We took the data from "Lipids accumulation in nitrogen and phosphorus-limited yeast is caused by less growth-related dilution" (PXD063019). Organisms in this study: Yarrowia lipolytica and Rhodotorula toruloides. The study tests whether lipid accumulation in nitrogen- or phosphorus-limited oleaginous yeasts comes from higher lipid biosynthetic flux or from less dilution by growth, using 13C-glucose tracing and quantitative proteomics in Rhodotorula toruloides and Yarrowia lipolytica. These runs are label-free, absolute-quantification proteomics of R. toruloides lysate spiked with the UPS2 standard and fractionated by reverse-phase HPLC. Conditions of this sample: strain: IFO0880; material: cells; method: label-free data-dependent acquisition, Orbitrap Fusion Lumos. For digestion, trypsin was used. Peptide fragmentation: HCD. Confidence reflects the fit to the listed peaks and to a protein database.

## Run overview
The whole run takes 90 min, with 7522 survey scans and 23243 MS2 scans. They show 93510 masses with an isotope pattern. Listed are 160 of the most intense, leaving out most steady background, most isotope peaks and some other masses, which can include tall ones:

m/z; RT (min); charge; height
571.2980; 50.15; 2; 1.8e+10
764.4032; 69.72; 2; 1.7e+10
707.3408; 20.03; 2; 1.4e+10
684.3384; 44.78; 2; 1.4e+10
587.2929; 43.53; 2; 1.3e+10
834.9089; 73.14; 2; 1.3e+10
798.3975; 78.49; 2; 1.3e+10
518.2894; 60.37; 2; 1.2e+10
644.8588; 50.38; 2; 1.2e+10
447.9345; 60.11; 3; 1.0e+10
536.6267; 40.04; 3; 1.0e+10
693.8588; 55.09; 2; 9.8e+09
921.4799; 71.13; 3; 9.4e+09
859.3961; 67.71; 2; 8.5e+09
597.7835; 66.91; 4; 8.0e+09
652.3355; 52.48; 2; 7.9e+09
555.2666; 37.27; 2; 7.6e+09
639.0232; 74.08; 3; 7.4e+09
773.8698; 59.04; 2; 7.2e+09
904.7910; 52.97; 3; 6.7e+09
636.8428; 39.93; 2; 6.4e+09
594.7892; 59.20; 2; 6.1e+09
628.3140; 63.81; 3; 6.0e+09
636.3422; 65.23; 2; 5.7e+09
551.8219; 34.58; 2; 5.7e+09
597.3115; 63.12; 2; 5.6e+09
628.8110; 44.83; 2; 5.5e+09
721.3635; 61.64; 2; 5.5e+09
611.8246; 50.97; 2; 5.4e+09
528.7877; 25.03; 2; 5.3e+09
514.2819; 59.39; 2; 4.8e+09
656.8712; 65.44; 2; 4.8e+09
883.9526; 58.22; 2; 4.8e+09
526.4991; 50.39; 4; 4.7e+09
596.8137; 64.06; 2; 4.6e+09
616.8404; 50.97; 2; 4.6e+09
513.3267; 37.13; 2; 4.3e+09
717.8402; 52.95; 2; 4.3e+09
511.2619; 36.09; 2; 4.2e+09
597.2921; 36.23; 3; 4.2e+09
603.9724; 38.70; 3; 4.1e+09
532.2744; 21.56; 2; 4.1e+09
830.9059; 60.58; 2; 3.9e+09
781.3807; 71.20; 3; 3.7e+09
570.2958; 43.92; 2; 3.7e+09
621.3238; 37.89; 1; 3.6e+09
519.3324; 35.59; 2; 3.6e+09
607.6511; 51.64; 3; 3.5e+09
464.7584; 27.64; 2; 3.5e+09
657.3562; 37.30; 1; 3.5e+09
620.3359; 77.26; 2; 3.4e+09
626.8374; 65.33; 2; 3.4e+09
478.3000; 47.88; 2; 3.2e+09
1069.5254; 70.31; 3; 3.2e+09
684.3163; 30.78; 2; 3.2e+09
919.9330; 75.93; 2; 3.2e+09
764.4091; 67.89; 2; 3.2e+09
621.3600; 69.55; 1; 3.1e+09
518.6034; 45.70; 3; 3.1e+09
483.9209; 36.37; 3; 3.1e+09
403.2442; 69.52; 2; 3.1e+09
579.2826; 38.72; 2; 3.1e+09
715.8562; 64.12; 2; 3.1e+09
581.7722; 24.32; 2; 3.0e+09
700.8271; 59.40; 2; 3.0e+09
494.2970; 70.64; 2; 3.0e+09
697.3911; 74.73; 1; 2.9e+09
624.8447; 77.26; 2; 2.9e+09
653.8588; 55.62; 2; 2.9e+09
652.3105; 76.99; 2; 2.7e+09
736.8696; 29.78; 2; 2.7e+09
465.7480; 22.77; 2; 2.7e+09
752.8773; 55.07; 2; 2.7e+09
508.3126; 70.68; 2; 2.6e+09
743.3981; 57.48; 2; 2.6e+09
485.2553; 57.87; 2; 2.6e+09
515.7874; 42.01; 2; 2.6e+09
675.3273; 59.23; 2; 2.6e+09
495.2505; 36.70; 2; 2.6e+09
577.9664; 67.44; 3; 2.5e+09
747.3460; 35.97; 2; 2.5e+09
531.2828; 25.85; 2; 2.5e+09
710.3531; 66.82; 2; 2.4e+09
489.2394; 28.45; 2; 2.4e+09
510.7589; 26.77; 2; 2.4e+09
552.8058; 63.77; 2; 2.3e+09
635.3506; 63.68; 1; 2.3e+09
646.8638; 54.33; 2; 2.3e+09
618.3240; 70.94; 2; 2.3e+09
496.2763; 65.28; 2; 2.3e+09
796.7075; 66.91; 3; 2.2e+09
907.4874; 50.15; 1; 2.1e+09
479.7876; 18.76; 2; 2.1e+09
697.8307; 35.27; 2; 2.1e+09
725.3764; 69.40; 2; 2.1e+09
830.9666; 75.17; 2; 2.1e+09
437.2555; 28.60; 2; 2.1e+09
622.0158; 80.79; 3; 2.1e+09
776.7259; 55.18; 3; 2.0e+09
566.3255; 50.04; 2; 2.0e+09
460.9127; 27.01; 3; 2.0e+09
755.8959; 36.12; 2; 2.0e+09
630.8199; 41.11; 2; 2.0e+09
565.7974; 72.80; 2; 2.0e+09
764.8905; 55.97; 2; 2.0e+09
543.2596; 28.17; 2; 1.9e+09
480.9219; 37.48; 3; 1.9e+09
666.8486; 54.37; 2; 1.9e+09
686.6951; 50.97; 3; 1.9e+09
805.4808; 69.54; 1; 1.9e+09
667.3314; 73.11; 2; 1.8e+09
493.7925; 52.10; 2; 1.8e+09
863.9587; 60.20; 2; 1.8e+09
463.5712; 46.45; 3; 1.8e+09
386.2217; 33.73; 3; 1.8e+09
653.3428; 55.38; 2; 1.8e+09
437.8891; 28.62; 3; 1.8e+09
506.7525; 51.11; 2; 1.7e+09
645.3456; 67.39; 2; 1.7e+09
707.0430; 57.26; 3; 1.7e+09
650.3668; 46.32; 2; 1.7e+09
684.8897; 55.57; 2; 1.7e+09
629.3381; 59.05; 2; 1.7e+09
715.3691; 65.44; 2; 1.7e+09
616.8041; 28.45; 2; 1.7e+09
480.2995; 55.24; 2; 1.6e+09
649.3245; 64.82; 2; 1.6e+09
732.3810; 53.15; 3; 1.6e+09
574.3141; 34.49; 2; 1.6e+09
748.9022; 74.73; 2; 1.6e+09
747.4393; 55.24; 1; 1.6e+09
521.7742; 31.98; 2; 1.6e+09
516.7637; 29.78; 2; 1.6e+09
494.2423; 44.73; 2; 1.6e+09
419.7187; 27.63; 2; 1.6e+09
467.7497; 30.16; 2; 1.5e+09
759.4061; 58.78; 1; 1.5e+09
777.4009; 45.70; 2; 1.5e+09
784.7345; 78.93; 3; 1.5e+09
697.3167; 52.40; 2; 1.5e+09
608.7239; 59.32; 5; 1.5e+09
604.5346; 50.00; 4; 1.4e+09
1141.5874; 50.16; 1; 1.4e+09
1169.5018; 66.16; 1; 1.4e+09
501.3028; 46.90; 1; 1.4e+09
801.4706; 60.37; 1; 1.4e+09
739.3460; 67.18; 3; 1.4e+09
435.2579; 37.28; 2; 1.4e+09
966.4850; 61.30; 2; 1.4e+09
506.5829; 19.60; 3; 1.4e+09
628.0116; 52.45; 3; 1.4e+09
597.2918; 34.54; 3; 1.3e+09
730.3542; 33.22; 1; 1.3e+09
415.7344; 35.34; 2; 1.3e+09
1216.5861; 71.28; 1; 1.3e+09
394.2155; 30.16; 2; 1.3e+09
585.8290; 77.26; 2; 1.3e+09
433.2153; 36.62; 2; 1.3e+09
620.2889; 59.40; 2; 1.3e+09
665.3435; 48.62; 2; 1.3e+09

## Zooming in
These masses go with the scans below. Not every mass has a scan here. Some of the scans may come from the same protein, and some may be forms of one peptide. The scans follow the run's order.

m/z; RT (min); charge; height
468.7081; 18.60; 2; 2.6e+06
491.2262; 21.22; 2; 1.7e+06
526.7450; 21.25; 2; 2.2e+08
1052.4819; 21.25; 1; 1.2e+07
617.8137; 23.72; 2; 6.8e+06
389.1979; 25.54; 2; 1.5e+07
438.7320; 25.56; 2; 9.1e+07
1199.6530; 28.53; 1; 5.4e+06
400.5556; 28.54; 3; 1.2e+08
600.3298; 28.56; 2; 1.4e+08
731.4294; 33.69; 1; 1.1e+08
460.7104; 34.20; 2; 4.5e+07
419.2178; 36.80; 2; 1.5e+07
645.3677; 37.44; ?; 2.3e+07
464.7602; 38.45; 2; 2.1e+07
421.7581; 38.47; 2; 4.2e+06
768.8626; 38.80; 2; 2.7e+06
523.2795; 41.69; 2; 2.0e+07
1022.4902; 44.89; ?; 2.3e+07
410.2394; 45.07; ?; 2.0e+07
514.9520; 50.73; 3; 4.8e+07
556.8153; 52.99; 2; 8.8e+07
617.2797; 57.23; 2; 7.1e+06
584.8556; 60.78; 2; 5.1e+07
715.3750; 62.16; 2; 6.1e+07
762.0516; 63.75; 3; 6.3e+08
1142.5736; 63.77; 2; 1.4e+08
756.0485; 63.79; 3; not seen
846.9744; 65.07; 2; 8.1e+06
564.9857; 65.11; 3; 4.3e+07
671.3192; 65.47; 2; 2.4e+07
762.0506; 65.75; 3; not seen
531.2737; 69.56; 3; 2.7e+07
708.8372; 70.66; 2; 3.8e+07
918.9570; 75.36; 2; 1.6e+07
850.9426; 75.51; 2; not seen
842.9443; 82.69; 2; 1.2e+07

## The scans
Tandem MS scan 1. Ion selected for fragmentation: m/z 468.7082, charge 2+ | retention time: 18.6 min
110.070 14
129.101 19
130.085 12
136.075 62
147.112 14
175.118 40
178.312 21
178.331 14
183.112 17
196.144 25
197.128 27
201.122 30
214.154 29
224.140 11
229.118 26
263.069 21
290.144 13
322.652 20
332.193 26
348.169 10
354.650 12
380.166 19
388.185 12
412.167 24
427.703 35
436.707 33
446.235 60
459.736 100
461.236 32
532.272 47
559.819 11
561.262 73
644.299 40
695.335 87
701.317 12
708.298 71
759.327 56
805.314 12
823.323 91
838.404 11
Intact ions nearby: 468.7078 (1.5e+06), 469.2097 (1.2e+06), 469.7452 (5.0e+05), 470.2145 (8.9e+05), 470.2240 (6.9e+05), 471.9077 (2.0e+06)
Marked peaks: 175.12 (y1), 201.12 (a2), 229.12 (b2), 290.14 (y2), 322.65 (y6-CH4SO++), 354.65 (y6++), 380.17 (y7-CH4SO++), 412.17 (y7++), 436.71 (prec-CH4SO++), 446.24 (y4), 561.26 (y5), 644.30 (y6-CH4SO), 708.30 (y6), 759.33 (y7-CH4SO), 805.31 (y7-H2O), 823.32 (y7)
Best candidate: LDM[+15.9949]DGVDR - near certain

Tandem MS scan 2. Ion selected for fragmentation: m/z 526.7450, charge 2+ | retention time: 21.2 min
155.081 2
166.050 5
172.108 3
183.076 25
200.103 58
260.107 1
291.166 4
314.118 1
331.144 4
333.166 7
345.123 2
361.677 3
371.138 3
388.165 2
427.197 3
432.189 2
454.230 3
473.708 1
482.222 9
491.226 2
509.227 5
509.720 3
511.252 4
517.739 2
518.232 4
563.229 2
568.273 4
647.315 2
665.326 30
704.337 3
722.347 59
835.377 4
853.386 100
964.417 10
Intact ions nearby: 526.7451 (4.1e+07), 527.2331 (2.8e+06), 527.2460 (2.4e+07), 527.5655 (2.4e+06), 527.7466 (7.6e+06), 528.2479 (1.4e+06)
Marked peaks: 155.08 (GP internal), 172.11 (a2), 183.08 (b2-NH3), 200.10 (b2), 260.11 (QM internal), 291.17 (y3), 314.12 (b3-NH3), 331.14 (b3), 333.17 (y7++), 361.68 (y8++), 371.14 (b4-NH3), 388.17 (b4), 427.20 (y9++), 432.19 (PGGYG internal), 454.23 (y4), 482.22 (y10-H2O++), 491.23 (y10++), 511.25 (y5), 517.74 (prec-H2O++), 518.23 (prec-NH3++), 568.27 (y6), 647.32 (y7-H2O), 665.33 (y7), 704.34 (y8-H2O), 722.35 (y8), 835.38 (y9-H2O), 853.39 (y9), 964.42 (y10-NH3)
Best candidate: AQMGPGGYGSK - near certain

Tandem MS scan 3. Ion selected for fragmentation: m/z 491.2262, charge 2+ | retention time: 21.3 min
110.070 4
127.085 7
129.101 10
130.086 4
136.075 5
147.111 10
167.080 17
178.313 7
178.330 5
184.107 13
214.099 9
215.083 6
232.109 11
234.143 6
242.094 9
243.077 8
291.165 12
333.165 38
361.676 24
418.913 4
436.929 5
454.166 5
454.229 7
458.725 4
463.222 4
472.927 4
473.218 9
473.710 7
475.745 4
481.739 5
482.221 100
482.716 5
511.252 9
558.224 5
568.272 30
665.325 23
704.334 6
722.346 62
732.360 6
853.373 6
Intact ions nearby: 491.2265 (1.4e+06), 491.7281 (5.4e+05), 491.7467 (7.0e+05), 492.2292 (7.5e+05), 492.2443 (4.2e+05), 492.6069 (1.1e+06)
Against scan 2, this peptide measures about 71.04 Da lighter. The two peak together, so the shorter may have broken off the longer in the ion source. The peaks in common include scan 2's y4, y5, y6, y7, y7++, y8, y8++ and y9.
Marked peaks: 129.10 (y1-H2O), 130.09 (y1-NH3), 136.08 (imm Y), 147.11 (y1), 232.11 (a2), 234.14 (y2), 242.09 (b2-H2O), 243.08 (b2-NH3), 291.17 (y3), 333.17 (y7++), 361.68 (y8++), 454.23 (y4), 482.22 (prec-H2O++), 482.72 (prec-NH3++), 511.25 (y5), 568.27 (y6), 665.33 (y7), 704.33 (y8-H2O), 722.35 (y8), 853.37 (y9)
Best candidate: QMGPGGYGSK - near certain

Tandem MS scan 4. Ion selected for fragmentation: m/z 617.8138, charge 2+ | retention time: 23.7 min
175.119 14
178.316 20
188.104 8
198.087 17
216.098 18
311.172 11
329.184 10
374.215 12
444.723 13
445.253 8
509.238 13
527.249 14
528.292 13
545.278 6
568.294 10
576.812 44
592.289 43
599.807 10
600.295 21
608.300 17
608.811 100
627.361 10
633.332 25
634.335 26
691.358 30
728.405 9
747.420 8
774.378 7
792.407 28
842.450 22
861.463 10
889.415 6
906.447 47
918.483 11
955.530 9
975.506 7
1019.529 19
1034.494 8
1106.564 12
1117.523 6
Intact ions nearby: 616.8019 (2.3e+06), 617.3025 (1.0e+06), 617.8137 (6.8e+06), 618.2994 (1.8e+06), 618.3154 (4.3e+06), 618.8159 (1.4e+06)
Marked peaks: 175.12 (y1), 188.10 (a2), 198.09 (b2-H2O), 216.10 (b2), 311.17 (b3-H2O), 329.18 (b3), 374.22 (y3), 444.72 (y8-H2O++), 445.25 (y4), 527.25 (b5-NH3), 528.29 (y5-CH4SO), 545.28 (y10-NH3++), 592.29 (y5), 608.81 (prec-H2O++), 627.36 (y6-CH4SO), 691.36 (y6), 728.41 (y7-CH4SO), 792.41 (y7), 842.45 (y8-CH4SO), 889.42 (y8-NH3), 906.45 (y8), 955.53 (y9-CH4SO), 1019.53 (y9), 1106.56 (y10)
Best candidate: QSINTVM[+15.9949]AAQR - near certain

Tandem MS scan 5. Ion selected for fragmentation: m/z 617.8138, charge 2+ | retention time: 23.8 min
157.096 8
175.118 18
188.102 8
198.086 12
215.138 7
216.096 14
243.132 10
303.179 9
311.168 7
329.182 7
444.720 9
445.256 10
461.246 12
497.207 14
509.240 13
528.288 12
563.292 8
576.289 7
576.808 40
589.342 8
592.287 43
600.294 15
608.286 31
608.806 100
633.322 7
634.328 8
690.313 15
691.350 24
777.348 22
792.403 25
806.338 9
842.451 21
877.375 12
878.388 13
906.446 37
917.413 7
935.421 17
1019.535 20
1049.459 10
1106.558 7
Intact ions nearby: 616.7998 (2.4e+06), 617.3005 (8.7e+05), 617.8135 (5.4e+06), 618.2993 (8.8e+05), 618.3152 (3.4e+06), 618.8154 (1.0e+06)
The same precursor as scan 4 and at about the same time. The peaks in common include scan 4's y1, y4, y5, y6, y7, y8, y9 and y10.
Marked peaks: 175.12 (y1), 188.10 (a2), 198.09 (b2-H2O), 216.10 (b2), 303.18 (y2), 311.17 (b3-H2O), 329.18 (b3), 444.72 (y8-H2O++), 445.26 (y4), 528.29 (y5-CH4SO), 592.29 (y5), 608.81 (prec-H2O++), 691.35 (y6), 792.40 (y7), 842.45 (y8-CH4SO), 906.45 (y8), 1019.54 (y9), 1106.56 (y10)
Best candidate: QSINTVM[+15.9949]AAQR - near certain

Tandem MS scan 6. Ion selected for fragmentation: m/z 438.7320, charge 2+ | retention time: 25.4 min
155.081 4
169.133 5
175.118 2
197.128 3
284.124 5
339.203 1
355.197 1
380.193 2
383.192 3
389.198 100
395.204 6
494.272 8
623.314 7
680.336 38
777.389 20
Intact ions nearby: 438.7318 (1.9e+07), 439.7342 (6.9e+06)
Marked peaks: 155.08 (PG internal), 169.13 (a2), 175.12 (y1), 197.13 (b2), 284.12 (PGE internal), 355.20 (a4), 380.19 (y7-H2O++), 383.19 (b4), 389.20 (y7++), 395.20 (y3), 494.27 (y4), 623.31 (y5), 680.34 (y6), 777.39 (y7)
Best candidate: VPGEVGYR - near certain

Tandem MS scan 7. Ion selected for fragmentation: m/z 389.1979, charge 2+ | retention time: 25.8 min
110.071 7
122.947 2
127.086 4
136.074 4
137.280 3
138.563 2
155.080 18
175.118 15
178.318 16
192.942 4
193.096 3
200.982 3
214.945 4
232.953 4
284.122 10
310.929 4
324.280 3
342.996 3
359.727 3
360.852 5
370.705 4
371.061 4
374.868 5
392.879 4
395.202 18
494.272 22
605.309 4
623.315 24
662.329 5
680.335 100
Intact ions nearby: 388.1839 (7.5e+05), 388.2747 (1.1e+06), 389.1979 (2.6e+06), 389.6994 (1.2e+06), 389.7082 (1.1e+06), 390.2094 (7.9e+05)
Compared with scan 6, this peptide measures about 99.07 Da lighter. The two peak together, so the shorter may have broken off the longer in the ion source. Recurring here: scan 6's y1, y3, y4, y5 and y6. Moved by the same mass: that scan's b4 to 284.12 (b3 here).
Marked peaks: 127.09 (a2), 136.07 (imm Y), 155.08 (b2), 175.12 (y1), 284.12 (b3), 395.20 (y3), 494.27 (y4), 605.31 (y5-H2O), 623.32 (y5), 662.33 (y6-H2O), 680.34 (y6)
Best candidate: PGEVGYR - near certain

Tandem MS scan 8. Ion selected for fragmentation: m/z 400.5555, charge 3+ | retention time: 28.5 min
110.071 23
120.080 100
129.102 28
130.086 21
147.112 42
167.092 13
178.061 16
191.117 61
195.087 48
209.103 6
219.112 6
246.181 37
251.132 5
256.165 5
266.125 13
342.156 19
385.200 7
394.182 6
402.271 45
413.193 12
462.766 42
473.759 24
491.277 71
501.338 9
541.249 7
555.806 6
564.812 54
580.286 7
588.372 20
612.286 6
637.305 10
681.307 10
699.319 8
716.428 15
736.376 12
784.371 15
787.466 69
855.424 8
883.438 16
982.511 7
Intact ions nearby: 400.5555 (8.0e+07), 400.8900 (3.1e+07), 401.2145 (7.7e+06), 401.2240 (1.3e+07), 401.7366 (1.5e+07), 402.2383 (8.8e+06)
Marked peaks: 110.07 (imm H), 120.08 (imm F), 129.10 (y1-H2O), 130.09 (y1-NH3), 147.11 (y1), 167.09 (GH-CO internal), 191.12 (a2), 195.09 (GH internal), 209.10 (HA internal), 219.11 (b2), 246.18 (y2), 256.17 (VGV internal), 266.13 (GHA internal), 342.16 (FGH internal), 385.20 (a4), 394.18 (GHAQ internal), 402.27 (y4), 413.19 (b4), 462.77 (y9++), 491.28 (y10++), 501.34 (y5), 555.81 (y11-H2O++), 564.81 (y11++), 588.37 (y6), 612.29 (b6), 681.31 (b7-H2O), 699.32 (b7), 716.43 (y7), 787.47 (y8)
Best candidate: AFGHAQSVGVVK - near certain

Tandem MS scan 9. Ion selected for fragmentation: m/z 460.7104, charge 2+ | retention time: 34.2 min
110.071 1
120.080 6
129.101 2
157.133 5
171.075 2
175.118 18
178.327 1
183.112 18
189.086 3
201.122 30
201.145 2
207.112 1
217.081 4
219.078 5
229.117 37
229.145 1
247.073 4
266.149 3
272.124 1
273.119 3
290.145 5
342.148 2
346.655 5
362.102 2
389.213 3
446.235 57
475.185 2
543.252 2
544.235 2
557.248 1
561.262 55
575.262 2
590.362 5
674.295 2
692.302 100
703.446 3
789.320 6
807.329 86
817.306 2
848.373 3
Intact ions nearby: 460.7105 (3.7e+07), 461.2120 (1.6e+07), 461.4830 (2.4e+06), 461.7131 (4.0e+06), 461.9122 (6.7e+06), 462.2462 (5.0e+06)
Against scan 1, this peptide measures about 16.00 Da lighter. Shared peaks include that scan's b2, y1, y2, y4 and y5. Shifted by that mass, divided by the ion's charge: scan 1's y6 to 692.30, y6++ to 346.66, y7 to 807.33.
Marked peaks: 175.12 (y1), 201.12 (a2), 219.08 (DM-CO internal), 229.12 (b2), 247.07 (DM internal), 272.12 (DGV internal), 273.12 (y2-NH3), 290.15 (y2), 342.15 (b3-H2O), 346.66 (y6++), 362.10 (DMD internal), 389.21 (y3), 446.24 (y4), 475.19 (b4), 543.25 (y5-H2O), 544.24 (y5-NH3), 561.26 (y5), 674.30 (y6-H2O), 692.30 (y6), 789.32 (y7-H2O), 807.33 (y7)
Best candidate: LDMDGVDR - near certain

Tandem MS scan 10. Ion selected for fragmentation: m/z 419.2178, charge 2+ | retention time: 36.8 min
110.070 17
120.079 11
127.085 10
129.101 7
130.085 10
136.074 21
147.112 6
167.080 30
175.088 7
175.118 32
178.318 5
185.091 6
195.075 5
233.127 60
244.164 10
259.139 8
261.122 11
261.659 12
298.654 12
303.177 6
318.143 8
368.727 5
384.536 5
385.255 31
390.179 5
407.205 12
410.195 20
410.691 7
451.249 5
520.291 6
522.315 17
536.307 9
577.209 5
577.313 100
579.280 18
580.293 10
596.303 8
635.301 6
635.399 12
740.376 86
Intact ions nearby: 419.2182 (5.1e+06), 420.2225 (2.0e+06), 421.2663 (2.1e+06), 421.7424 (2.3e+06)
Marked peaks: 136.07 (imm Y), 175.12 (y1), 233.13 (a2), 259.14 (y2-NH3), 261.12 (b2), 318.14 (b3), 390.18 (y3-NH3), 407.21 (y3), 520.29 (y4), 577.31 (y5), 740.38 (y6)
Best candidate: PYGIMTR - near certain

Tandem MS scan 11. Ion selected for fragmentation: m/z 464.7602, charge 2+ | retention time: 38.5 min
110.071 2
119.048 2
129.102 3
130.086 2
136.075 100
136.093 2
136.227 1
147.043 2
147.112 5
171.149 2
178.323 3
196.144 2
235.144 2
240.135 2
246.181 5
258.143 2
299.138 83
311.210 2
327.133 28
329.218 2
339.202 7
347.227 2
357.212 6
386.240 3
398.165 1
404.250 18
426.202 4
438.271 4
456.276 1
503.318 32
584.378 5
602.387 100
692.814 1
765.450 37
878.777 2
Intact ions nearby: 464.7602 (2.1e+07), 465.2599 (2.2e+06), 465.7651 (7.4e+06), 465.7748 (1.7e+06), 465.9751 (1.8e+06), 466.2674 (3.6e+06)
Marked peaks: 129.10 (y1-H2O), 130.09 (y1-NH3), 136.08 (imm Y), 147.11 (y1), 240.14 (VGT-H2O internal), 246.18 (y2), 258.14 (VGT internal), 299.14 (a2), 327.13 (b2), 329.22 (y3-H2O), 347.23 (y3), 357.21 (VVGT internal), 386.24 (y4-H2O), 404.25 (y4), 426.20 (b3), 503.32 (y5), 584.38 (y6-H2O), 602.39 (y6), 765.45 (y7)
Best candidate: YYVVGTVK - near certain

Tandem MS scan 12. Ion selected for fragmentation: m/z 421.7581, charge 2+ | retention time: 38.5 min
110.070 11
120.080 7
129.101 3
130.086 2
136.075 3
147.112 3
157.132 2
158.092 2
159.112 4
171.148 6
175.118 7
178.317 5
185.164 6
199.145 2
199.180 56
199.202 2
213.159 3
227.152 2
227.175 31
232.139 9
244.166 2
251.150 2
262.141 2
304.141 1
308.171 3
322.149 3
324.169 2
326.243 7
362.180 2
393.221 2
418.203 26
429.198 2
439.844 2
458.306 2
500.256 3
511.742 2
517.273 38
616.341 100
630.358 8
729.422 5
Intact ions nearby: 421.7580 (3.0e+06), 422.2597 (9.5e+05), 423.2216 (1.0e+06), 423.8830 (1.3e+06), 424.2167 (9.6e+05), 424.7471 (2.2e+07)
Marked peaks: 158.09 (y1-NH3), 171.15 (VV-CO internal), 175.12 (y1), 185.16 (IV-CO internal), 199.15 (VV internal), 199.18 (a2), 213.16 (IV internal), 227.18 (b2), 232.14 (y2), 326.24 (b3), 418.20 (y4), 517.27 (y5), 616.34 (y6), 729.42 (y7)
Best candidate: LIVVGEGR - very likely

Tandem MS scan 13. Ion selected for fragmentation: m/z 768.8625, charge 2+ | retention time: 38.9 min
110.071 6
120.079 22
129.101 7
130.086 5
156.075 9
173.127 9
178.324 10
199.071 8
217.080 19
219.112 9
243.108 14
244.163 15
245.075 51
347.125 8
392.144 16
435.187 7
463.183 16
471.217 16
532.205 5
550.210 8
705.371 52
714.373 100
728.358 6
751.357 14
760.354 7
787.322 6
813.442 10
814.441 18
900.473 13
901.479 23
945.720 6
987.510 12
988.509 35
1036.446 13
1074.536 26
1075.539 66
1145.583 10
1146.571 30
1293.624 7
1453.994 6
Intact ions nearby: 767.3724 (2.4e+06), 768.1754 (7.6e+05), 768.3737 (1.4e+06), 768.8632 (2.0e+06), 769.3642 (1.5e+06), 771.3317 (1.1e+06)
Marked peaks: 120.08 (imm F), 129.10 (y1-H2O), 130.09 (y1-NH3), 217.08 (a2), 219.11 (FA internal), 244.16 (y2), 245.08 (b2), 392.14 (b3), 435.19 (a4), 463.18 (b4), 471.22 (PTGSQ internal), 532.21 (b5-H2O), 550.21 (b5), 714.37 (y7), 760.35 (prec-NH3++), 813.44 (y8), 900.47 (y9), 987.51 (y10), 1074.54 (y11), 1145.58 (y12)
Best candidate: DEFASSSVPTGSQPK - near certain

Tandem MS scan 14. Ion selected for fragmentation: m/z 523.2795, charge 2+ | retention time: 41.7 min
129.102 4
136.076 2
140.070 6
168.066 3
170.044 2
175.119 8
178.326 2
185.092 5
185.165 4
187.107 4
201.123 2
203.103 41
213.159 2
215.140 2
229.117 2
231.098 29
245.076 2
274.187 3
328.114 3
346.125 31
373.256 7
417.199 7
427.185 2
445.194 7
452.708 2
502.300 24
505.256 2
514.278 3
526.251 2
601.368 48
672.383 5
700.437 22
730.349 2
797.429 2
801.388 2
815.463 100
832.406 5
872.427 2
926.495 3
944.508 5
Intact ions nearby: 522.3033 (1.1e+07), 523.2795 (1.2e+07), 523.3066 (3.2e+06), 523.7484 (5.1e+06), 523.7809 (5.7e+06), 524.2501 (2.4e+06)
Marked peaks: 175.12 (y1), 201.12 (VE-CO internal), 203.10 (a2), 229.12 (VE internal), 231.10 (b2), 245.08 (ED internal), 274.19 (y2), 328.11 (b3-H2O), 346.13 (b3), 373.26 (y3), 417.20 (a4), 427.19 (b4-H2O), 445.19 (b4), 502.30 (y4), 514.28 (prec-H2O++), 526.25 (b5-H2O), 601.37 (y5), 700.44 (y6), 815.46 (y7), 926.50 (y8-H2O), 944.51 (y8)
Best candidate: TEDVVEVVR - near certain

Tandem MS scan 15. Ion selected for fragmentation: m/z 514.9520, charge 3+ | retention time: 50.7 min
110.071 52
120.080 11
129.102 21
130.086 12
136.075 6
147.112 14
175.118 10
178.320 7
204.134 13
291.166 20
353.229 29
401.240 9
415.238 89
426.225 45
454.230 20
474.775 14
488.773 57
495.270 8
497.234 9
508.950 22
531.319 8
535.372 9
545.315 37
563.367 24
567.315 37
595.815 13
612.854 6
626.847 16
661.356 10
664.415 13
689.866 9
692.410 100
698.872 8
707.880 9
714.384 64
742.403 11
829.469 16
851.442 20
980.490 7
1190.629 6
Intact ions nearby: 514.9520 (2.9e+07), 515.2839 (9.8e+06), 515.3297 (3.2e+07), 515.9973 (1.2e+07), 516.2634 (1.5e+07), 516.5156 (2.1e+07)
Marked peaks: 110.07 (imm H), 120.08 (imm F), 129.10 (y1-H2O), 130.09 (y1-NH3), 136.08 (imm Y), 147.11 (y1), 204.13 (y2), 291.17 (y3), 353.23 (b3), 415.24 (b7++), 426.23 (y7++), 454.23 (y4), 488.77 (b8++), 508.95 (prec-H2O+++), 535.37 (a5), 545.32 (b9++), 563.37 (b5), 567.32 (y5), 595.82 (y10++), 626.85 (b10++), 661.36 (b11-H2O++), 664.42 (a6), 689.87 (b12-H2O++), 692.41 (b6), 698.87 (b12++), 714.38 (y6), 829.47 (b7), 851.44 (y7), 980.49 (y8), 1190.63 (y10)
Best candidate: RPVPLEHFLYSGK - near certain

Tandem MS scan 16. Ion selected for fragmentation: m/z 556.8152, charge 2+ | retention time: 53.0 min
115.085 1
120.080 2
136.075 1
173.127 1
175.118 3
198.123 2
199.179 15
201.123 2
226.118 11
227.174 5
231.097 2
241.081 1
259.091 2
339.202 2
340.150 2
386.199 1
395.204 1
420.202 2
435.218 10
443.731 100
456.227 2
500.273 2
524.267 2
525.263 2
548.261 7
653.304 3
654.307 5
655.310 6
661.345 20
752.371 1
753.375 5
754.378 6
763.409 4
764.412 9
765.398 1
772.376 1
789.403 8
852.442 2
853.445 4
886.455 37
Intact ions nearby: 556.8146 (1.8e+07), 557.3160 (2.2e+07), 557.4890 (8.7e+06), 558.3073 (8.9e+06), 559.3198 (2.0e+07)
Marked peaks: 175.12 (y1), 198.12 (PQ-CO internal), 199.18 (a2), 226.12 (PQ internal), 227.17 (b2), 339.20 (LPQ internal), 395.20 (y6++), 420.20 (y3), 435.22 (y7-NH3++), 443.73 (y7++), 500.27 (y8++), 548.26 (y4), 661.35 (y5), 772.38 (y6-NH3), 789.40 (y6), 886.46 (y7)
Best candidate: LLPQIQNMR - near certain

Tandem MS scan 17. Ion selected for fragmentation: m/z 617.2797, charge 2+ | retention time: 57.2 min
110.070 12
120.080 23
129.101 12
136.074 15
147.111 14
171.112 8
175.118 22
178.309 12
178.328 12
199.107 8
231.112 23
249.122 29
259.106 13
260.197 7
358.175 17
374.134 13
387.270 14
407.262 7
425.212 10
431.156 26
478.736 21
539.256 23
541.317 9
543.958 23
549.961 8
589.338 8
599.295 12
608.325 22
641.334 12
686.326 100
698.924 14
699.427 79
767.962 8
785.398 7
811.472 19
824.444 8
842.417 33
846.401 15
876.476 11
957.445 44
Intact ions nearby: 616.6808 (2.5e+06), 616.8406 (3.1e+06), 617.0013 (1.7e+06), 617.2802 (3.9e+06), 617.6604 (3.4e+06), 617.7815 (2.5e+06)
Marked peaks: 120.08 (imm F), 136.07 (imm Y), 175.12 (y1), 249.12 (a2), 259.11 (b2-H2O), 374.13 (b3-H2O), 425.21 (y3), 431.16 (b4-H2O), 539.26 (y4), 686.33 (y5), 785.40 (y6), 842.42 (y7), 957.45 (y8)
Best candidate: EFDGVFNYSR - near certain

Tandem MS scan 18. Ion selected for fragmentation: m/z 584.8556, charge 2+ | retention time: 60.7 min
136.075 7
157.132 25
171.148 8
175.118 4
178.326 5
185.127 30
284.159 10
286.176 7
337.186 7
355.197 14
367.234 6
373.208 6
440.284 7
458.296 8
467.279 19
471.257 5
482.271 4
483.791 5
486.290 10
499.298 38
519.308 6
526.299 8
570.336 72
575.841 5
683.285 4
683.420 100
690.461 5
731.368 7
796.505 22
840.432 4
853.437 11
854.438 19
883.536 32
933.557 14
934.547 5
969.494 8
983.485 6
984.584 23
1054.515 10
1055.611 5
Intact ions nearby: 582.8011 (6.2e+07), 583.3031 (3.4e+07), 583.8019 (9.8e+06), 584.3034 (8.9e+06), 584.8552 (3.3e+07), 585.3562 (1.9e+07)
Marked peaks: 157.13 (a2), 175.12 (y1), 185.13 (b2), 286.18 (b3), 355.20 (b4-H2O), 373.21 (b4), 458.30 (a5), 482.27 (y4-NH3), 483.79 (y9-H2O++), 486.29 (b5), 499.30 (y4), 519.31 (y10-H2O++), 570.34 (y5), 683.42 (y6), 796.51 (y7), 883.54 (y8), 984.58 (y9), 1055.61 (y10)
Best candidate: LATSLIAPNLR - near certain

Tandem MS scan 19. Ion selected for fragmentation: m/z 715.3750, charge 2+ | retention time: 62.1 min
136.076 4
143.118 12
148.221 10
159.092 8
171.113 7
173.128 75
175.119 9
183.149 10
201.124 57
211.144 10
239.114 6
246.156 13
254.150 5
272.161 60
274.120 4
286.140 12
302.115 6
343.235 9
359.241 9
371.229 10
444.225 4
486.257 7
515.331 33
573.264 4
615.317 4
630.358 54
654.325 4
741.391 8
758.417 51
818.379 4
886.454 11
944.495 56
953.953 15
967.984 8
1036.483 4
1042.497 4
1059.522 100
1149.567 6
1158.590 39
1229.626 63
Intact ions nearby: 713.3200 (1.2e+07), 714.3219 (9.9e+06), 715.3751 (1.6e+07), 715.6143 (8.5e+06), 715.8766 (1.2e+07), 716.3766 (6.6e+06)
Marked peaks: 143.12 (VA-CO internal), 159.09 (imm W), 171.11 (VA internal), 173.13 (a2), 175.12 (y1), 201.12 (b2), 246.16 (y2), 254.15 (b3-H2O), 272.16 (b3), 274.12 (DW-CO internal), 286.14 (AVD internal), 302.12 (DW internal), 343.24 (a4), 359.24 (y3), 371.23 (b4), 486.26 (b5), 515.33 (y5), 615.32 (y11++), 630.36 (y6), 654.33 (b6-H2O), 741.39 (y7-NH3), 758.42 (y7), 944.50 (y8), 1042.50 (y9-NH3), 1059.52 (y9), 1158.59 (y10), 1229.63 (y11)
Best candidate: TVAVDWQDGVLAR - near certain

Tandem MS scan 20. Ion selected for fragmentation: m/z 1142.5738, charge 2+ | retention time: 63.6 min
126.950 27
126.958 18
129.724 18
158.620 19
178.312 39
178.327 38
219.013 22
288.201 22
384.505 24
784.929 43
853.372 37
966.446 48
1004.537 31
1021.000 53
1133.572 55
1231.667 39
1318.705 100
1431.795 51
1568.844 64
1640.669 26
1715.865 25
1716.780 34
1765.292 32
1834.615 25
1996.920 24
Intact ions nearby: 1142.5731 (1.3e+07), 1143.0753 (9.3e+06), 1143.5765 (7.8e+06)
Marked peaks: 288.20 (y2), 784.93 (y14++), 853.37 (b8), 966.45 (b9), 1004.54 (y9), 1133.57 (prec-H2O++), 1231.67 (y11), 1318.71 (y12), 1431.80 (y13), 1568.84 (y14), 1996.92 (b19)
Best candidate: GEEASIEHLSQVTQLSTGEIR - very likely

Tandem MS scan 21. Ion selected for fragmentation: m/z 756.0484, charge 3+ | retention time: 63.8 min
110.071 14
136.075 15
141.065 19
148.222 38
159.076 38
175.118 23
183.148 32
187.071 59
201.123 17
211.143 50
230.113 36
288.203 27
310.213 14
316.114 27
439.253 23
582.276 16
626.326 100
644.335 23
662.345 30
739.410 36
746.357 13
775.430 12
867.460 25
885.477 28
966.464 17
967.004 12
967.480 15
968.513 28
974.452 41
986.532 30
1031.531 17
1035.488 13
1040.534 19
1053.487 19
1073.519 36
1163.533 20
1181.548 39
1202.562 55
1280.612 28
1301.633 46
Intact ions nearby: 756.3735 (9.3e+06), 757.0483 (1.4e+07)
Against scan 20, the neutral mass is about 18.01 Da lighter. Shared peaks include scan 20's b9 and y2. Shifted by that mass: scan 20's y9 to 986.53.
Marked peaks: 110.07 (imm H), 159.08 (a2), 175.12 (y1), 187.07 (b2), 201.12 (SI internal), 288.20 (y2), 316.11 (b3), 582.28 (b11-H2O++), 644.34 (y6-H2O), 662.35 (y6), 746.36 (b14++), 775.43 (y7), 885.48 (y8-H2O), 966.46 (b9), 967.00 (y18-H2O++), 968.51 (y9-H2O), 986.53 (y9), 1031.53 (y19-H2O++), 1035.49 (b10-H2O), 1040.53 (y19++), 1053.49 (b10), 1163.53 (b11-H2O), 1181.55 (b11), 1280.61 (b12)
Best candidate: GEEASIEHLSQVT[-18.0106]QLSTGEIR - likely

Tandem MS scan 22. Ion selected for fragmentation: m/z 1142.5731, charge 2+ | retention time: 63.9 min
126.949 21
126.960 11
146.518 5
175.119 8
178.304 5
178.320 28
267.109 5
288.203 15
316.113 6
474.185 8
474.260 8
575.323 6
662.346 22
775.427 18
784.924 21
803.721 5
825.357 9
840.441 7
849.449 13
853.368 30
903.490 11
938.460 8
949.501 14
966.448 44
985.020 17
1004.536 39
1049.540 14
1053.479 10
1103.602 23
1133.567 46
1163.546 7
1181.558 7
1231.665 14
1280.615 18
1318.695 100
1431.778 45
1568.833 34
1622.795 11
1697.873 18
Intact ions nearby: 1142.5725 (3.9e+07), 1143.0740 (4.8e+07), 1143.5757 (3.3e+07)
The same precursor as scan 20 and at about the same time. Shared peaks include scan 20's b9, y2, y9, y11, y12, y13, y14 and y14++.
Marked peaks: 175.12 (y1), 267.11 (EH internal), 288.20 (y2), 316.11 (b3), 474.19 (b5), 474.26 (y4), 575.32 (y5), 662.35 (y6), 775.43 (y7), 784.92 (y14++), 840.44 (y15-H2O++), 849.45 (y15++), 853.37 (b8), 903.49 (y8), 938.46 (a9), 949.50 (y17++), 966.45 (b9), 985.02 (y18++), 1004.54 (y9), 1049.54 (y19++), 1053.48 (b10), 1103.60 (y10), 1133.57 (prec-H2O++), 1163.55 (b11-H2O), 1181.56 (b11), 1231.67 (y11), 1280.62 (b12), 1318.70 (y12), 1431.78 (y13), 1568.83 (y14), 1622.80 (b15), 1697.87 (y15)
Best candidate: GEEASIEHLSQVTQLSTGEIR - near certain

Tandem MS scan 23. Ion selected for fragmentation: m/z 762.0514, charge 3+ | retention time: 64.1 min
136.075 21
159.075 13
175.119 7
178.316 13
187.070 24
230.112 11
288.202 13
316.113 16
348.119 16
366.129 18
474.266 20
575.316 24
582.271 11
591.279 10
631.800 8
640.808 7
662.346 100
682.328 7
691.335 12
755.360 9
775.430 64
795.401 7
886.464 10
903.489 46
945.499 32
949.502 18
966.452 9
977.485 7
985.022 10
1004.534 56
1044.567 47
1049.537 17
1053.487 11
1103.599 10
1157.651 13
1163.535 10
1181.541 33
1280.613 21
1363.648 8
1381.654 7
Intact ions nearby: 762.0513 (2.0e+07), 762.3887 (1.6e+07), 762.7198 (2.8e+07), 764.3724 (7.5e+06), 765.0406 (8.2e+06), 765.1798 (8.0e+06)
The same neutral mass as scan 20, at another charge and at about the same time. Shared peaks include scan 20's b9, y2 and y9.
Marked peaks: 159.08 (a2), 175.12 (y1), 187.07 (b2), 230.11 (TQ internal), 288.20 (y2), 316.11 (b3), 474.27 (y4), 575.32 (y5), 582.27 (b11-H2O++), 591.28 (b11++), 631.80 (b12-H2O++), 640.81 (b12++), 662.35 (y6), 682.33 (b13-H2O++), 691.34 (b13++), 755.36 (b14++), 775.43 (y7), 886.46 (y8-NH3), 903.49 (y8), 949.50 (y17++), 966.45 (b9), 985.02 (y18++), 1004.53 (y9), 1049.54 (y19++), 1053.49 (b10), 1103.60 (y10), 1163.54 (b11-H2O), 1181.54 (b11), 1280.61 (b12), 1363.65 (b13-H2O), 1381.65 (b13)
Best candidate: GEEASIEHLSQVTQLSTGEIR - near certain

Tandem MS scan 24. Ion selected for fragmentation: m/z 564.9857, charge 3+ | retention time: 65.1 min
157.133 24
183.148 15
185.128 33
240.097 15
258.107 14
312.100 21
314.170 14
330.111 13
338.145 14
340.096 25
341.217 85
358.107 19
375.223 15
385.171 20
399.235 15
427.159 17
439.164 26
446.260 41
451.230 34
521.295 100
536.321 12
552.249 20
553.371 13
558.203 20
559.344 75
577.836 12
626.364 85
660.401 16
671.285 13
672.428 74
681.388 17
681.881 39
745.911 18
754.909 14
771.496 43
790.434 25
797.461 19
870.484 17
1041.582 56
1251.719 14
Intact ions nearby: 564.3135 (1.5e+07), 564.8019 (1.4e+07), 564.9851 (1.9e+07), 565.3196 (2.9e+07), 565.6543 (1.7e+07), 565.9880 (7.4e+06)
Marked peaks: 157.13 (a2), 185.13 (b2), 240.10 (EQ-H2O internal), 258.11 (EQ internal), 314.17 (b3), 399.24 (y7++), 521.30 (y9++), 577.84 (y10++), 626.36 (y11++), 660.40 (y6), 681.39 (y12-H2O++), 681.88 (y12-NH3++), 745.91 (y13-H2O++), 754.91 (y13++), 790.43 (y14++), 797.46 (y7), 1041.58 (y9), 1251.72 (y11)
Best candidate: LAEQPLPFHSTLLAR - near certain
Further peaks fit a co-eluting peptide: EC[+125.0477]VILAVEK/2 at m/z 564.80, with 358.11 (b2), 375.22 (y3), 446.26 (y4), 559.34 (y5), 672.43 (y6), 771.50 (y7)

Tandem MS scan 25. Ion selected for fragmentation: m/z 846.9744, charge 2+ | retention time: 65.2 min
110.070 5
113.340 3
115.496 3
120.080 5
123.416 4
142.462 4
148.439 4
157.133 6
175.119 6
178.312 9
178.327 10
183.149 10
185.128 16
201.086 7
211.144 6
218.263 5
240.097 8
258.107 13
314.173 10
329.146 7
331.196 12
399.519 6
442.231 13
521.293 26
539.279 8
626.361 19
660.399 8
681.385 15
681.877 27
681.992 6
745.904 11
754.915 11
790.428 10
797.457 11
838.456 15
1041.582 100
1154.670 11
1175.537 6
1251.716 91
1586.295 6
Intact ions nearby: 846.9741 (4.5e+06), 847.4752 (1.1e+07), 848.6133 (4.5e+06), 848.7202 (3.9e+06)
Same neutral mass as scan 24, in a different charge state and at about the same time. The peaks in common include that scan's y6, y7, y9, y9++, y11, y11++, y13++ and y14++.
Marked peaks: 110.07 (imm H), 120.08 (imm F), 157.13 (a2), 175.12 (y1), 183.15 (PL-CO internal), 185.13 (b2), 201.09 (AE internal), 211.14 (PL internal), 240.10 (EQ-H2O internal), 258.11 (EQ internal), 314.17 (b3), 329.15 (AEQ internal), 442.23 (b4), 521.29 (y9++), 539.28 (b5), 626.36 (y11++), 660.40 (y6), 681.39 (y12-H2O++), 681.88 (y12-NH3++), 745.90 (y13-H2O++), 754.92 (y13++), 790.43 (y14++), 797.46 (y7), 838.46 (prec-NH3++), 1041.58 (y9), 1154.67 (y10), 1251.72 (y11)
Best candidate: LAEQPLPFHSTLLAR - near certain

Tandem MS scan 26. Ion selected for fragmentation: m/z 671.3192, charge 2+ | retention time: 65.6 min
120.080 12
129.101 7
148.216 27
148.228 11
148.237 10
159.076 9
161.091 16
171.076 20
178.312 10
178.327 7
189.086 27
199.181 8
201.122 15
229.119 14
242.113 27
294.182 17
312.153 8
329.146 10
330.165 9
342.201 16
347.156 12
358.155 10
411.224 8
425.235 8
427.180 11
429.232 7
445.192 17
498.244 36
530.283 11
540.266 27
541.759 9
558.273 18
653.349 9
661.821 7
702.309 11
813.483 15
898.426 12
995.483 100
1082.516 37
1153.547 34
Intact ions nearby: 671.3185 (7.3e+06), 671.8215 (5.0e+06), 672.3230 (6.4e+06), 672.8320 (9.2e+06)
Marked peaks: 120.08 (imm F), 129.10 (y1-H2O), 159.08 (SA internal), 161.09 (a2), 171.08 (b2-H2O), 189.09 (b2), 201.12 (LD-CO internal), 229.12 (LD internal), 242.11 (b3-H2O), 294.18 (y2), 329.15 (b4-H2O), 347.16 (b4), 498.24 (y8++), 541.76 (y9++), 702.31 (PNDFLD internal), 898.43 (y7), 995.48 (y8), 1082.52 (y9), 1153.55 (y10)
Best candidate: TSASPNDFLDFK - very likely

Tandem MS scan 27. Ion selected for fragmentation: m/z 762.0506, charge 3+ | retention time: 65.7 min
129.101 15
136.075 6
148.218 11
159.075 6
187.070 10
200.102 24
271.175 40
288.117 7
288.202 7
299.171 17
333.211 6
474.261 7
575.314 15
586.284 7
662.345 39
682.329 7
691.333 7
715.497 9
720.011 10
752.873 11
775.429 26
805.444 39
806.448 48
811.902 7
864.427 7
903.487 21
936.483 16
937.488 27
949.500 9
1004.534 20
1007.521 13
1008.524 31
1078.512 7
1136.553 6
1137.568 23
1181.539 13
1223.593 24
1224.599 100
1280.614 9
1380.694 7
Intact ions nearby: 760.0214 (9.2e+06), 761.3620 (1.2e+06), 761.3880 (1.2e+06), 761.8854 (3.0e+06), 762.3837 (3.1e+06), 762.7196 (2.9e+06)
Same neutral mass as scan 22, at another charge, but 2 min later. The peaks in common include that scan's y2, y4, y5, y6, y7, y8, y9 and y17++.
Marked peaks: 159.08 (a2), 187.07 (b2), 271.18 (y2-NH3), 288.12 (a3), 288.20 (y2), 474.26 (y4), 575.31 (y5), 662.35 (y6), 682.33 (b13-H2O++), 691.33 (b13++), 775.43 (y7), 811.90 (b15++), 903.49 (y8), 949.50 (y17++), 1004.53 (y9), 1181.54 (b11), 1280.61 (b12)
Best candidate: GEEASIEHLSQVTQLSTGEIR - near certain
Further peaks fit a co-eluting peptide: AAGVSEAMPFEVSVK/2 at m/z 761.38, with 200.10 (b3), 299.17 (b4), 333.21 (y3), 586.28 (b7), 805.44 (y7), 936.48 (y8), 1007.52 (y9), 1223.59 (y11)

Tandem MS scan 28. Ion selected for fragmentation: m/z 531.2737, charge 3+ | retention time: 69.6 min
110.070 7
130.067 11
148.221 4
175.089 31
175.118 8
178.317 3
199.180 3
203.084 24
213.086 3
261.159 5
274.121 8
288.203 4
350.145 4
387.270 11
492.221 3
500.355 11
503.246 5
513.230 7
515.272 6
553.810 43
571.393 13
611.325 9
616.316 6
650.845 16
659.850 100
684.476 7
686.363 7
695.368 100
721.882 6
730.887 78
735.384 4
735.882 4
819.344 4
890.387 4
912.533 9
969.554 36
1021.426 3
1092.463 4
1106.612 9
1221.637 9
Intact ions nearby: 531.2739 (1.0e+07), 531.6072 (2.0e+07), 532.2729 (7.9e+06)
Marked peaks: 110.07 (imm H), 175.09 (a2), 175.12 (y1), 203.08 (b2), 213.09 (PD internal), 274.12 (b3), 288.20 (y2), 350.15 (PDH internal), 387.27 (y3), 500.36 (y4), 553.81 (y9++), 571.39 (y5), 611.33 (y10++), 650.85 (y11-H2O++), 659.85 (y11++), 684.48 (y6), 686.36 (y12-H2O++), 695.37 (y12++), 721.88 (y13-H2O++), 730.89 (y13++), 912.53 (y7), 969.55 (y8), 1021.43 (b9), 1092.46 (b10), 1106.61 (y9), 1221.64 (y10)
Best candidate: MAAPDHGC[+125.0477]LAIVLR - near certain

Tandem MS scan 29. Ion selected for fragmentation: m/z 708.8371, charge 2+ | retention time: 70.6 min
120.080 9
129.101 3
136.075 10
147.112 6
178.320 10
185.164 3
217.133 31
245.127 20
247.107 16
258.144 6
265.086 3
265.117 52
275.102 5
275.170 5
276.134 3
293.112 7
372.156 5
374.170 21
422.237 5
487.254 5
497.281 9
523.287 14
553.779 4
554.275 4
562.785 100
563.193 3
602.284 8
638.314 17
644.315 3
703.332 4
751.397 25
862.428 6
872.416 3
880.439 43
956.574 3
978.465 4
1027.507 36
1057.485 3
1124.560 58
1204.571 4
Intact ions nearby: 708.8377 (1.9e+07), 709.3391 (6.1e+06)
Marked peaks: 120.08 (imm F), 129.10 (y1-H2O), 136.08 (imm Y), 147.11 (y1), 217.13 (PF-CO internal), 245.13 (PF internal), 258.14 (y2-NH3), 265.12 (a2), 275.10 (b2-H2O), 275.17 (y2), 276.13 (FQ internal), 293.11 (b2), 372.16 (b3-H2O), 374.17 (PFE internal), 422.24 (y3), 487.25 (PFEL internal), 523.29 (y4), 553.78 (y9-H2O++), 554.28 (y9-NH3++), 562.79 (y9++), 602.28 (PFELD internal), 638.31 (y5), 644.32 (y10++), 703.33 (PFELDT internal), 751.40 (y6), 862.43 (y7-H2O), 880.44 (y7), 1027.51 (y8), 1124.56 (y9)
Best candidate: EYPFELDTFQK - near certain

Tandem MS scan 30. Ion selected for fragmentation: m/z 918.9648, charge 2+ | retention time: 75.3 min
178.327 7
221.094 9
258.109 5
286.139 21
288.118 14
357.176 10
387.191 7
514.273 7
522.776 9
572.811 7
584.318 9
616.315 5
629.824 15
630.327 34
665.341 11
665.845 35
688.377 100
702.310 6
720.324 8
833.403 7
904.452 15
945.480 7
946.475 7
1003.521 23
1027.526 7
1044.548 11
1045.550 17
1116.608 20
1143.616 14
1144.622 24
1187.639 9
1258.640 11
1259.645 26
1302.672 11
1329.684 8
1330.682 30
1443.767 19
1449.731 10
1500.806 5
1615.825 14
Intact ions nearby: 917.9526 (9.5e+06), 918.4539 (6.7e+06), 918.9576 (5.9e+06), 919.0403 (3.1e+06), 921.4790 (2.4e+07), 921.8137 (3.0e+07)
Marked peaks: 286.14 (GEV internal), 288.12 (b3), 387.19 (b4), 688.38 (y6), 702.31 (b7-H2O), 720.32 (b7), 833.40 (b8), 904.45 (y8), 1003.52 (y9), 1116.61 (y10), 1187.64 (y11), 1302.67 (y12), 1449.73 (y13)
Best candidate: TGEVFDAIVTDPPYGVR as its M+1 isotope - near certain

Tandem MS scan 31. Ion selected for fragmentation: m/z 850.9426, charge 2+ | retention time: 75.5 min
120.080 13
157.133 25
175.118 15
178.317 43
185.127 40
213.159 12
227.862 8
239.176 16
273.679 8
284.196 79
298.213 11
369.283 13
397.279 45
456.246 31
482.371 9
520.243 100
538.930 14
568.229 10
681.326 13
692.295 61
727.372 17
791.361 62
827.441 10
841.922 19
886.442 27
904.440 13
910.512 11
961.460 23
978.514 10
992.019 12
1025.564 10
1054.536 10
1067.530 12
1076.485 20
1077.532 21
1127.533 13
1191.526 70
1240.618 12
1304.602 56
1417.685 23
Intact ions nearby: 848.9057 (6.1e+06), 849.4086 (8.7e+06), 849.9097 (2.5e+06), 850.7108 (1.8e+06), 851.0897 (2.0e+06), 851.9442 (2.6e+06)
Marked peaks: 157.13 (a2), 185.13 (b2), 213.16 (LV internal), 284.20 (b3), 369.28 (a4), 397.28 (b4), 456.25 (y4-CH4SO), 520.24 (y4), 692.30 (y6), 791.36 (y7), 841.92 (prec-H2O++), 886.44 (y8-H2O), 904.44 (y8), 910.51 (b9), 961.46 (y9), 1076.49 (y10), 1191.53 (y11), 1304.60 (y12), 1417.69 (y13)
Best candidate: ALVLLDDGIVGDPM[+15.9949]EK - very likely

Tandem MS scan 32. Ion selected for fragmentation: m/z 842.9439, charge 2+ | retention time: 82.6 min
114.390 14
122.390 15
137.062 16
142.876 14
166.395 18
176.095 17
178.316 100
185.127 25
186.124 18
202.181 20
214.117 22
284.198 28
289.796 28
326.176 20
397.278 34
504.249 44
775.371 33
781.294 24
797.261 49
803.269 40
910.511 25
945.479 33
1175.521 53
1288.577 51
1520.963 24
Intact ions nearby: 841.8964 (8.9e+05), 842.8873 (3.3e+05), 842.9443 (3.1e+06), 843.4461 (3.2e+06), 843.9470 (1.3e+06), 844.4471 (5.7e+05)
Compared with scan 31, this peptide measures about 16.00 Da lighter. The peaks in common include scan 31's b2, b3, b4 and b9. Moved by the same mass: scan 31's y4 to 504.25, y7 to 775.37, y9 to 945.48, y11 to 1175.52.
Marked peaks: 185.13 (b2), 284.20 (b3), 397.28 (b4), 504.25 (y4), 775.37 (y7), 910.51 (b9), 945.48 (y9), 1175.52 (y11)
Best candidate: ALVLLDDGIVGDPMEK - very likely

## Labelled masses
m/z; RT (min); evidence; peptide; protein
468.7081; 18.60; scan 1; LDM[+15.9949]DGVDR; BY PROTMAP: gi|342320632|gb|EGU12571.1| Endoplasmic reticulum Ca-transporting P-type ATPase [Rhodotorula glutinis ATCC 204091] (A0A0K3C6G6)
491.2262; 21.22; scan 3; QMGPGGYGSK; Manganese superoxide dismutase (A0A0K3CNV9)
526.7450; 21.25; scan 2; AQMGPGGYGSK; Manganese superoxide dismutase (A0A0K3CNV9)
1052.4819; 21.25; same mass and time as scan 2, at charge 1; AQMGPGGYGSK; Manganese superoxide dismutase (A0A0K3CNV9)
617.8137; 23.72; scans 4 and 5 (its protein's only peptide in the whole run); QSINTVM[+15.9949]AAQR; FGENESH: predicted gene_10.64 protein (A0A0K3CQA6) (rests on one peptide)
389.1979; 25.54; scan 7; PGEVGYR; Small ribosomal subunit protein uS5m (A0A0K3CNY6)
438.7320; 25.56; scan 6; VPGEVGYR; Small ribosomal subunit protein uS5m (A0A0K3CNY6)
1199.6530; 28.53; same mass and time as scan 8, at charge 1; AFGHAQSVGVVK; Small ribosomal subunit protein uS5m (A0A0K3CNY6)
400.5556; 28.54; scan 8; AFGHAQSVGVVK; Small ribosomal subunit protein uS5m (A0A0K3CNY6)
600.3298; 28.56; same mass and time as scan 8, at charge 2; AFGHAQSVGVVK; Small ribosomal subunit protein uS5m (A0A0K3CNY6)
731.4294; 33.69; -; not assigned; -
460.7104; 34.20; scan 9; LDMDGVDR; BY PROTMAP: gi|342320632|gb|EGU12571.1| Endoplasmic reticulum Ca-transporting P-type ATPase [Rhodotorula glutinis ATCC 204091] (A0A0K3C6G6)
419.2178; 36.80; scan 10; PYGIMTR; BY PROTMAP: gi|342320632|gb|EGU12571.1| Endoplasmic reticulum Ca-transporting P-type ATPase [Rhodotorula glutinis ATCC 204091] (A0A0K3C6G6)
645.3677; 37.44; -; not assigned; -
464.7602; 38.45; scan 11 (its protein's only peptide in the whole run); YYVVGTVK; DNA damage-binding protein 1 (A0A2S9ZYH5) (rests on one peptide)
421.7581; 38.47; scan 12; LIVVGEGR; Small ribosomal subunit protein uS5m (A0A0K3CNY6)
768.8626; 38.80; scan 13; DEFASSSVPTGSQPK; Small ribosomal subunit protein uS5m (A0A0K3CNY6)
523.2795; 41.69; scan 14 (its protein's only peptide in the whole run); TEDVVEVVR; D-lactate dehydrogenase (cytochrome) (A0A0K3CBV1) (rests on one peptide)
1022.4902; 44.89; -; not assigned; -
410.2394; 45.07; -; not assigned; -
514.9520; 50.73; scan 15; RPVPLEHFLYSGK; Translation repressor (A0A0K3CAM2)
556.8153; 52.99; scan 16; LLPQIQNMR; Translation repressor (A0A0K3CAM2)
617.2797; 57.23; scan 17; EFDGVFNYSR; Proteophosphoglycan 5 (A0A0K3CL35)
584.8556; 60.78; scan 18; LATSLIAPNLR; Proteophosphoglycan 5 (A0A0K3CL35)
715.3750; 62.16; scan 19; TVAVDWQDGVLAR; Manganese superoxide dismutase (A0A0K3CNV9)
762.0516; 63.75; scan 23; GEEASIEHLSQVTQLSTGEIR; Small ribosomal subunit protein uS5m (A0A0K3CNY6)
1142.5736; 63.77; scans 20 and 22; GEEASIEHLSQVTQLSTGEIR; Small ribosomal subunit protein uS5m (A0A0K3CNY6)
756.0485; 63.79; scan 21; GEEASIEHLSQVT[-18.0106]QLSTGEIR (uncertain); Small ribosomal subunit protein uS5m (A0A0K3CNY6), if the peptide is right
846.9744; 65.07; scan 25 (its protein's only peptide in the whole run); LAEQPLPFHSTLLAR; uS12 prolyl 3,4-dihydroxylase (A0A0K3CA50) (rests on one peptide)
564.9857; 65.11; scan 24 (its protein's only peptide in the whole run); LAEQPLPFHSTLLAR; uS12 prolyl 3,4-dihydroxylase (A0A0K3CA50) (rests on one peptide)
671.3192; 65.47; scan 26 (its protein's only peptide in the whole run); TSASPNDFLDFK; Phosphoinositide phospholipase C (A0A0K3CAY2) (rests on one peptide)
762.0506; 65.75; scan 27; GEEASIEHLSQVTQLSTGEIR; Small ribosomal subunit protein uS5m (A0A0K3CNY6)
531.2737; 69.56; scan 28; MAAPDHGC[+125.0477]LAIVLR; BY PROTMAP: gi|342320632|gb|EGU12571.1| Endoplasmic reticulum Ca-transporting P-type ATPase [Rhodotorula glutinis ATCC 204091] (A0A0K3C6G6)
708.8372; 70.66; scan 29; EYPFELDTFQK; Translation repressor (A0A0K3CAM2)
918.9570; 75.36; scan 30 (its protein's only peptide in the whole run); TGEVFDAIVTDPPYGVR as its M+1 isotope; tRNA (guanine(10)-N(2))-methyltransferase (A0A2T0AAF0) (rests on one peptide)
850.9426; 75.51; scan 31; ALVLLDDGIVGDPM[+15.9949]EK; BY PROTMAP: gi|342320632|gb|EGU12571.1| Endoplasmic reticulum Ca-transporting P-type ATPase [Rhodotorula glutinis ATCC 204091] (A0A0K3C6G6)
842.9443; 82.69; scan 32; ALVLLDDGIVGDPMEK; BY PROTMAP: gi|342320632|gb|EGU12571.1| Endoplasmic reticulum Ca-transporting P-type ATPase [Rhodotorula glutinis ATCC 204091] (A0A0K3C6G6)

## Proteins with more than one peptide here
- Scans 1, 9, 10, 28, 31 and 32: 4 peptides of BY PROTMAP: gi|342320632|gb|EGU12571.1| Endoplasmic reticulum Ca-transporting P-type ATPase [Rhodotorula glutinis ATCC 204091] (FGENESH: predicted gene_1.103, A0A0K3C6G6). These scans cover residues 328-334, 403-410, 432-445 and 606-621 of its 1978 residues.
- Scans 2, 3 and 19: 3 peptides of Manganese superoxide dismutase (FGENESH: predicted gene_12.191, A0A0K3CNV9). These scans cover residues 58-70 and 193-203 of its 343 residues.
- Scans 6, 7, 8, 12, 13, 20, 22, 23 and 27: 6 peptides of Small ribosomal subunit protein uS5m (FGENESH: predicted gene_9.98, A0A0K3CNY6). These scans cover residues 125-132, 147-167, 442-453, 502-509 and 778-792 of its 992 residues. Scan 21 may belong here too.
- Scans 15, 16 and 29: 3 peptides of Translation repressor (FGENESH: predicted gene_1.62, A0A0K3CAM2). These scans cover residues 291-301, 470-482 and 647-655 of its 1271 residues.
- Scans 17 and 18: 2 peptides of Proteophosphoglycan 5 (FGENESH: predicted gene_11.25, A0A0K3CL35). These scans cover residues 441-451 and 771-780 of its 1257 residues.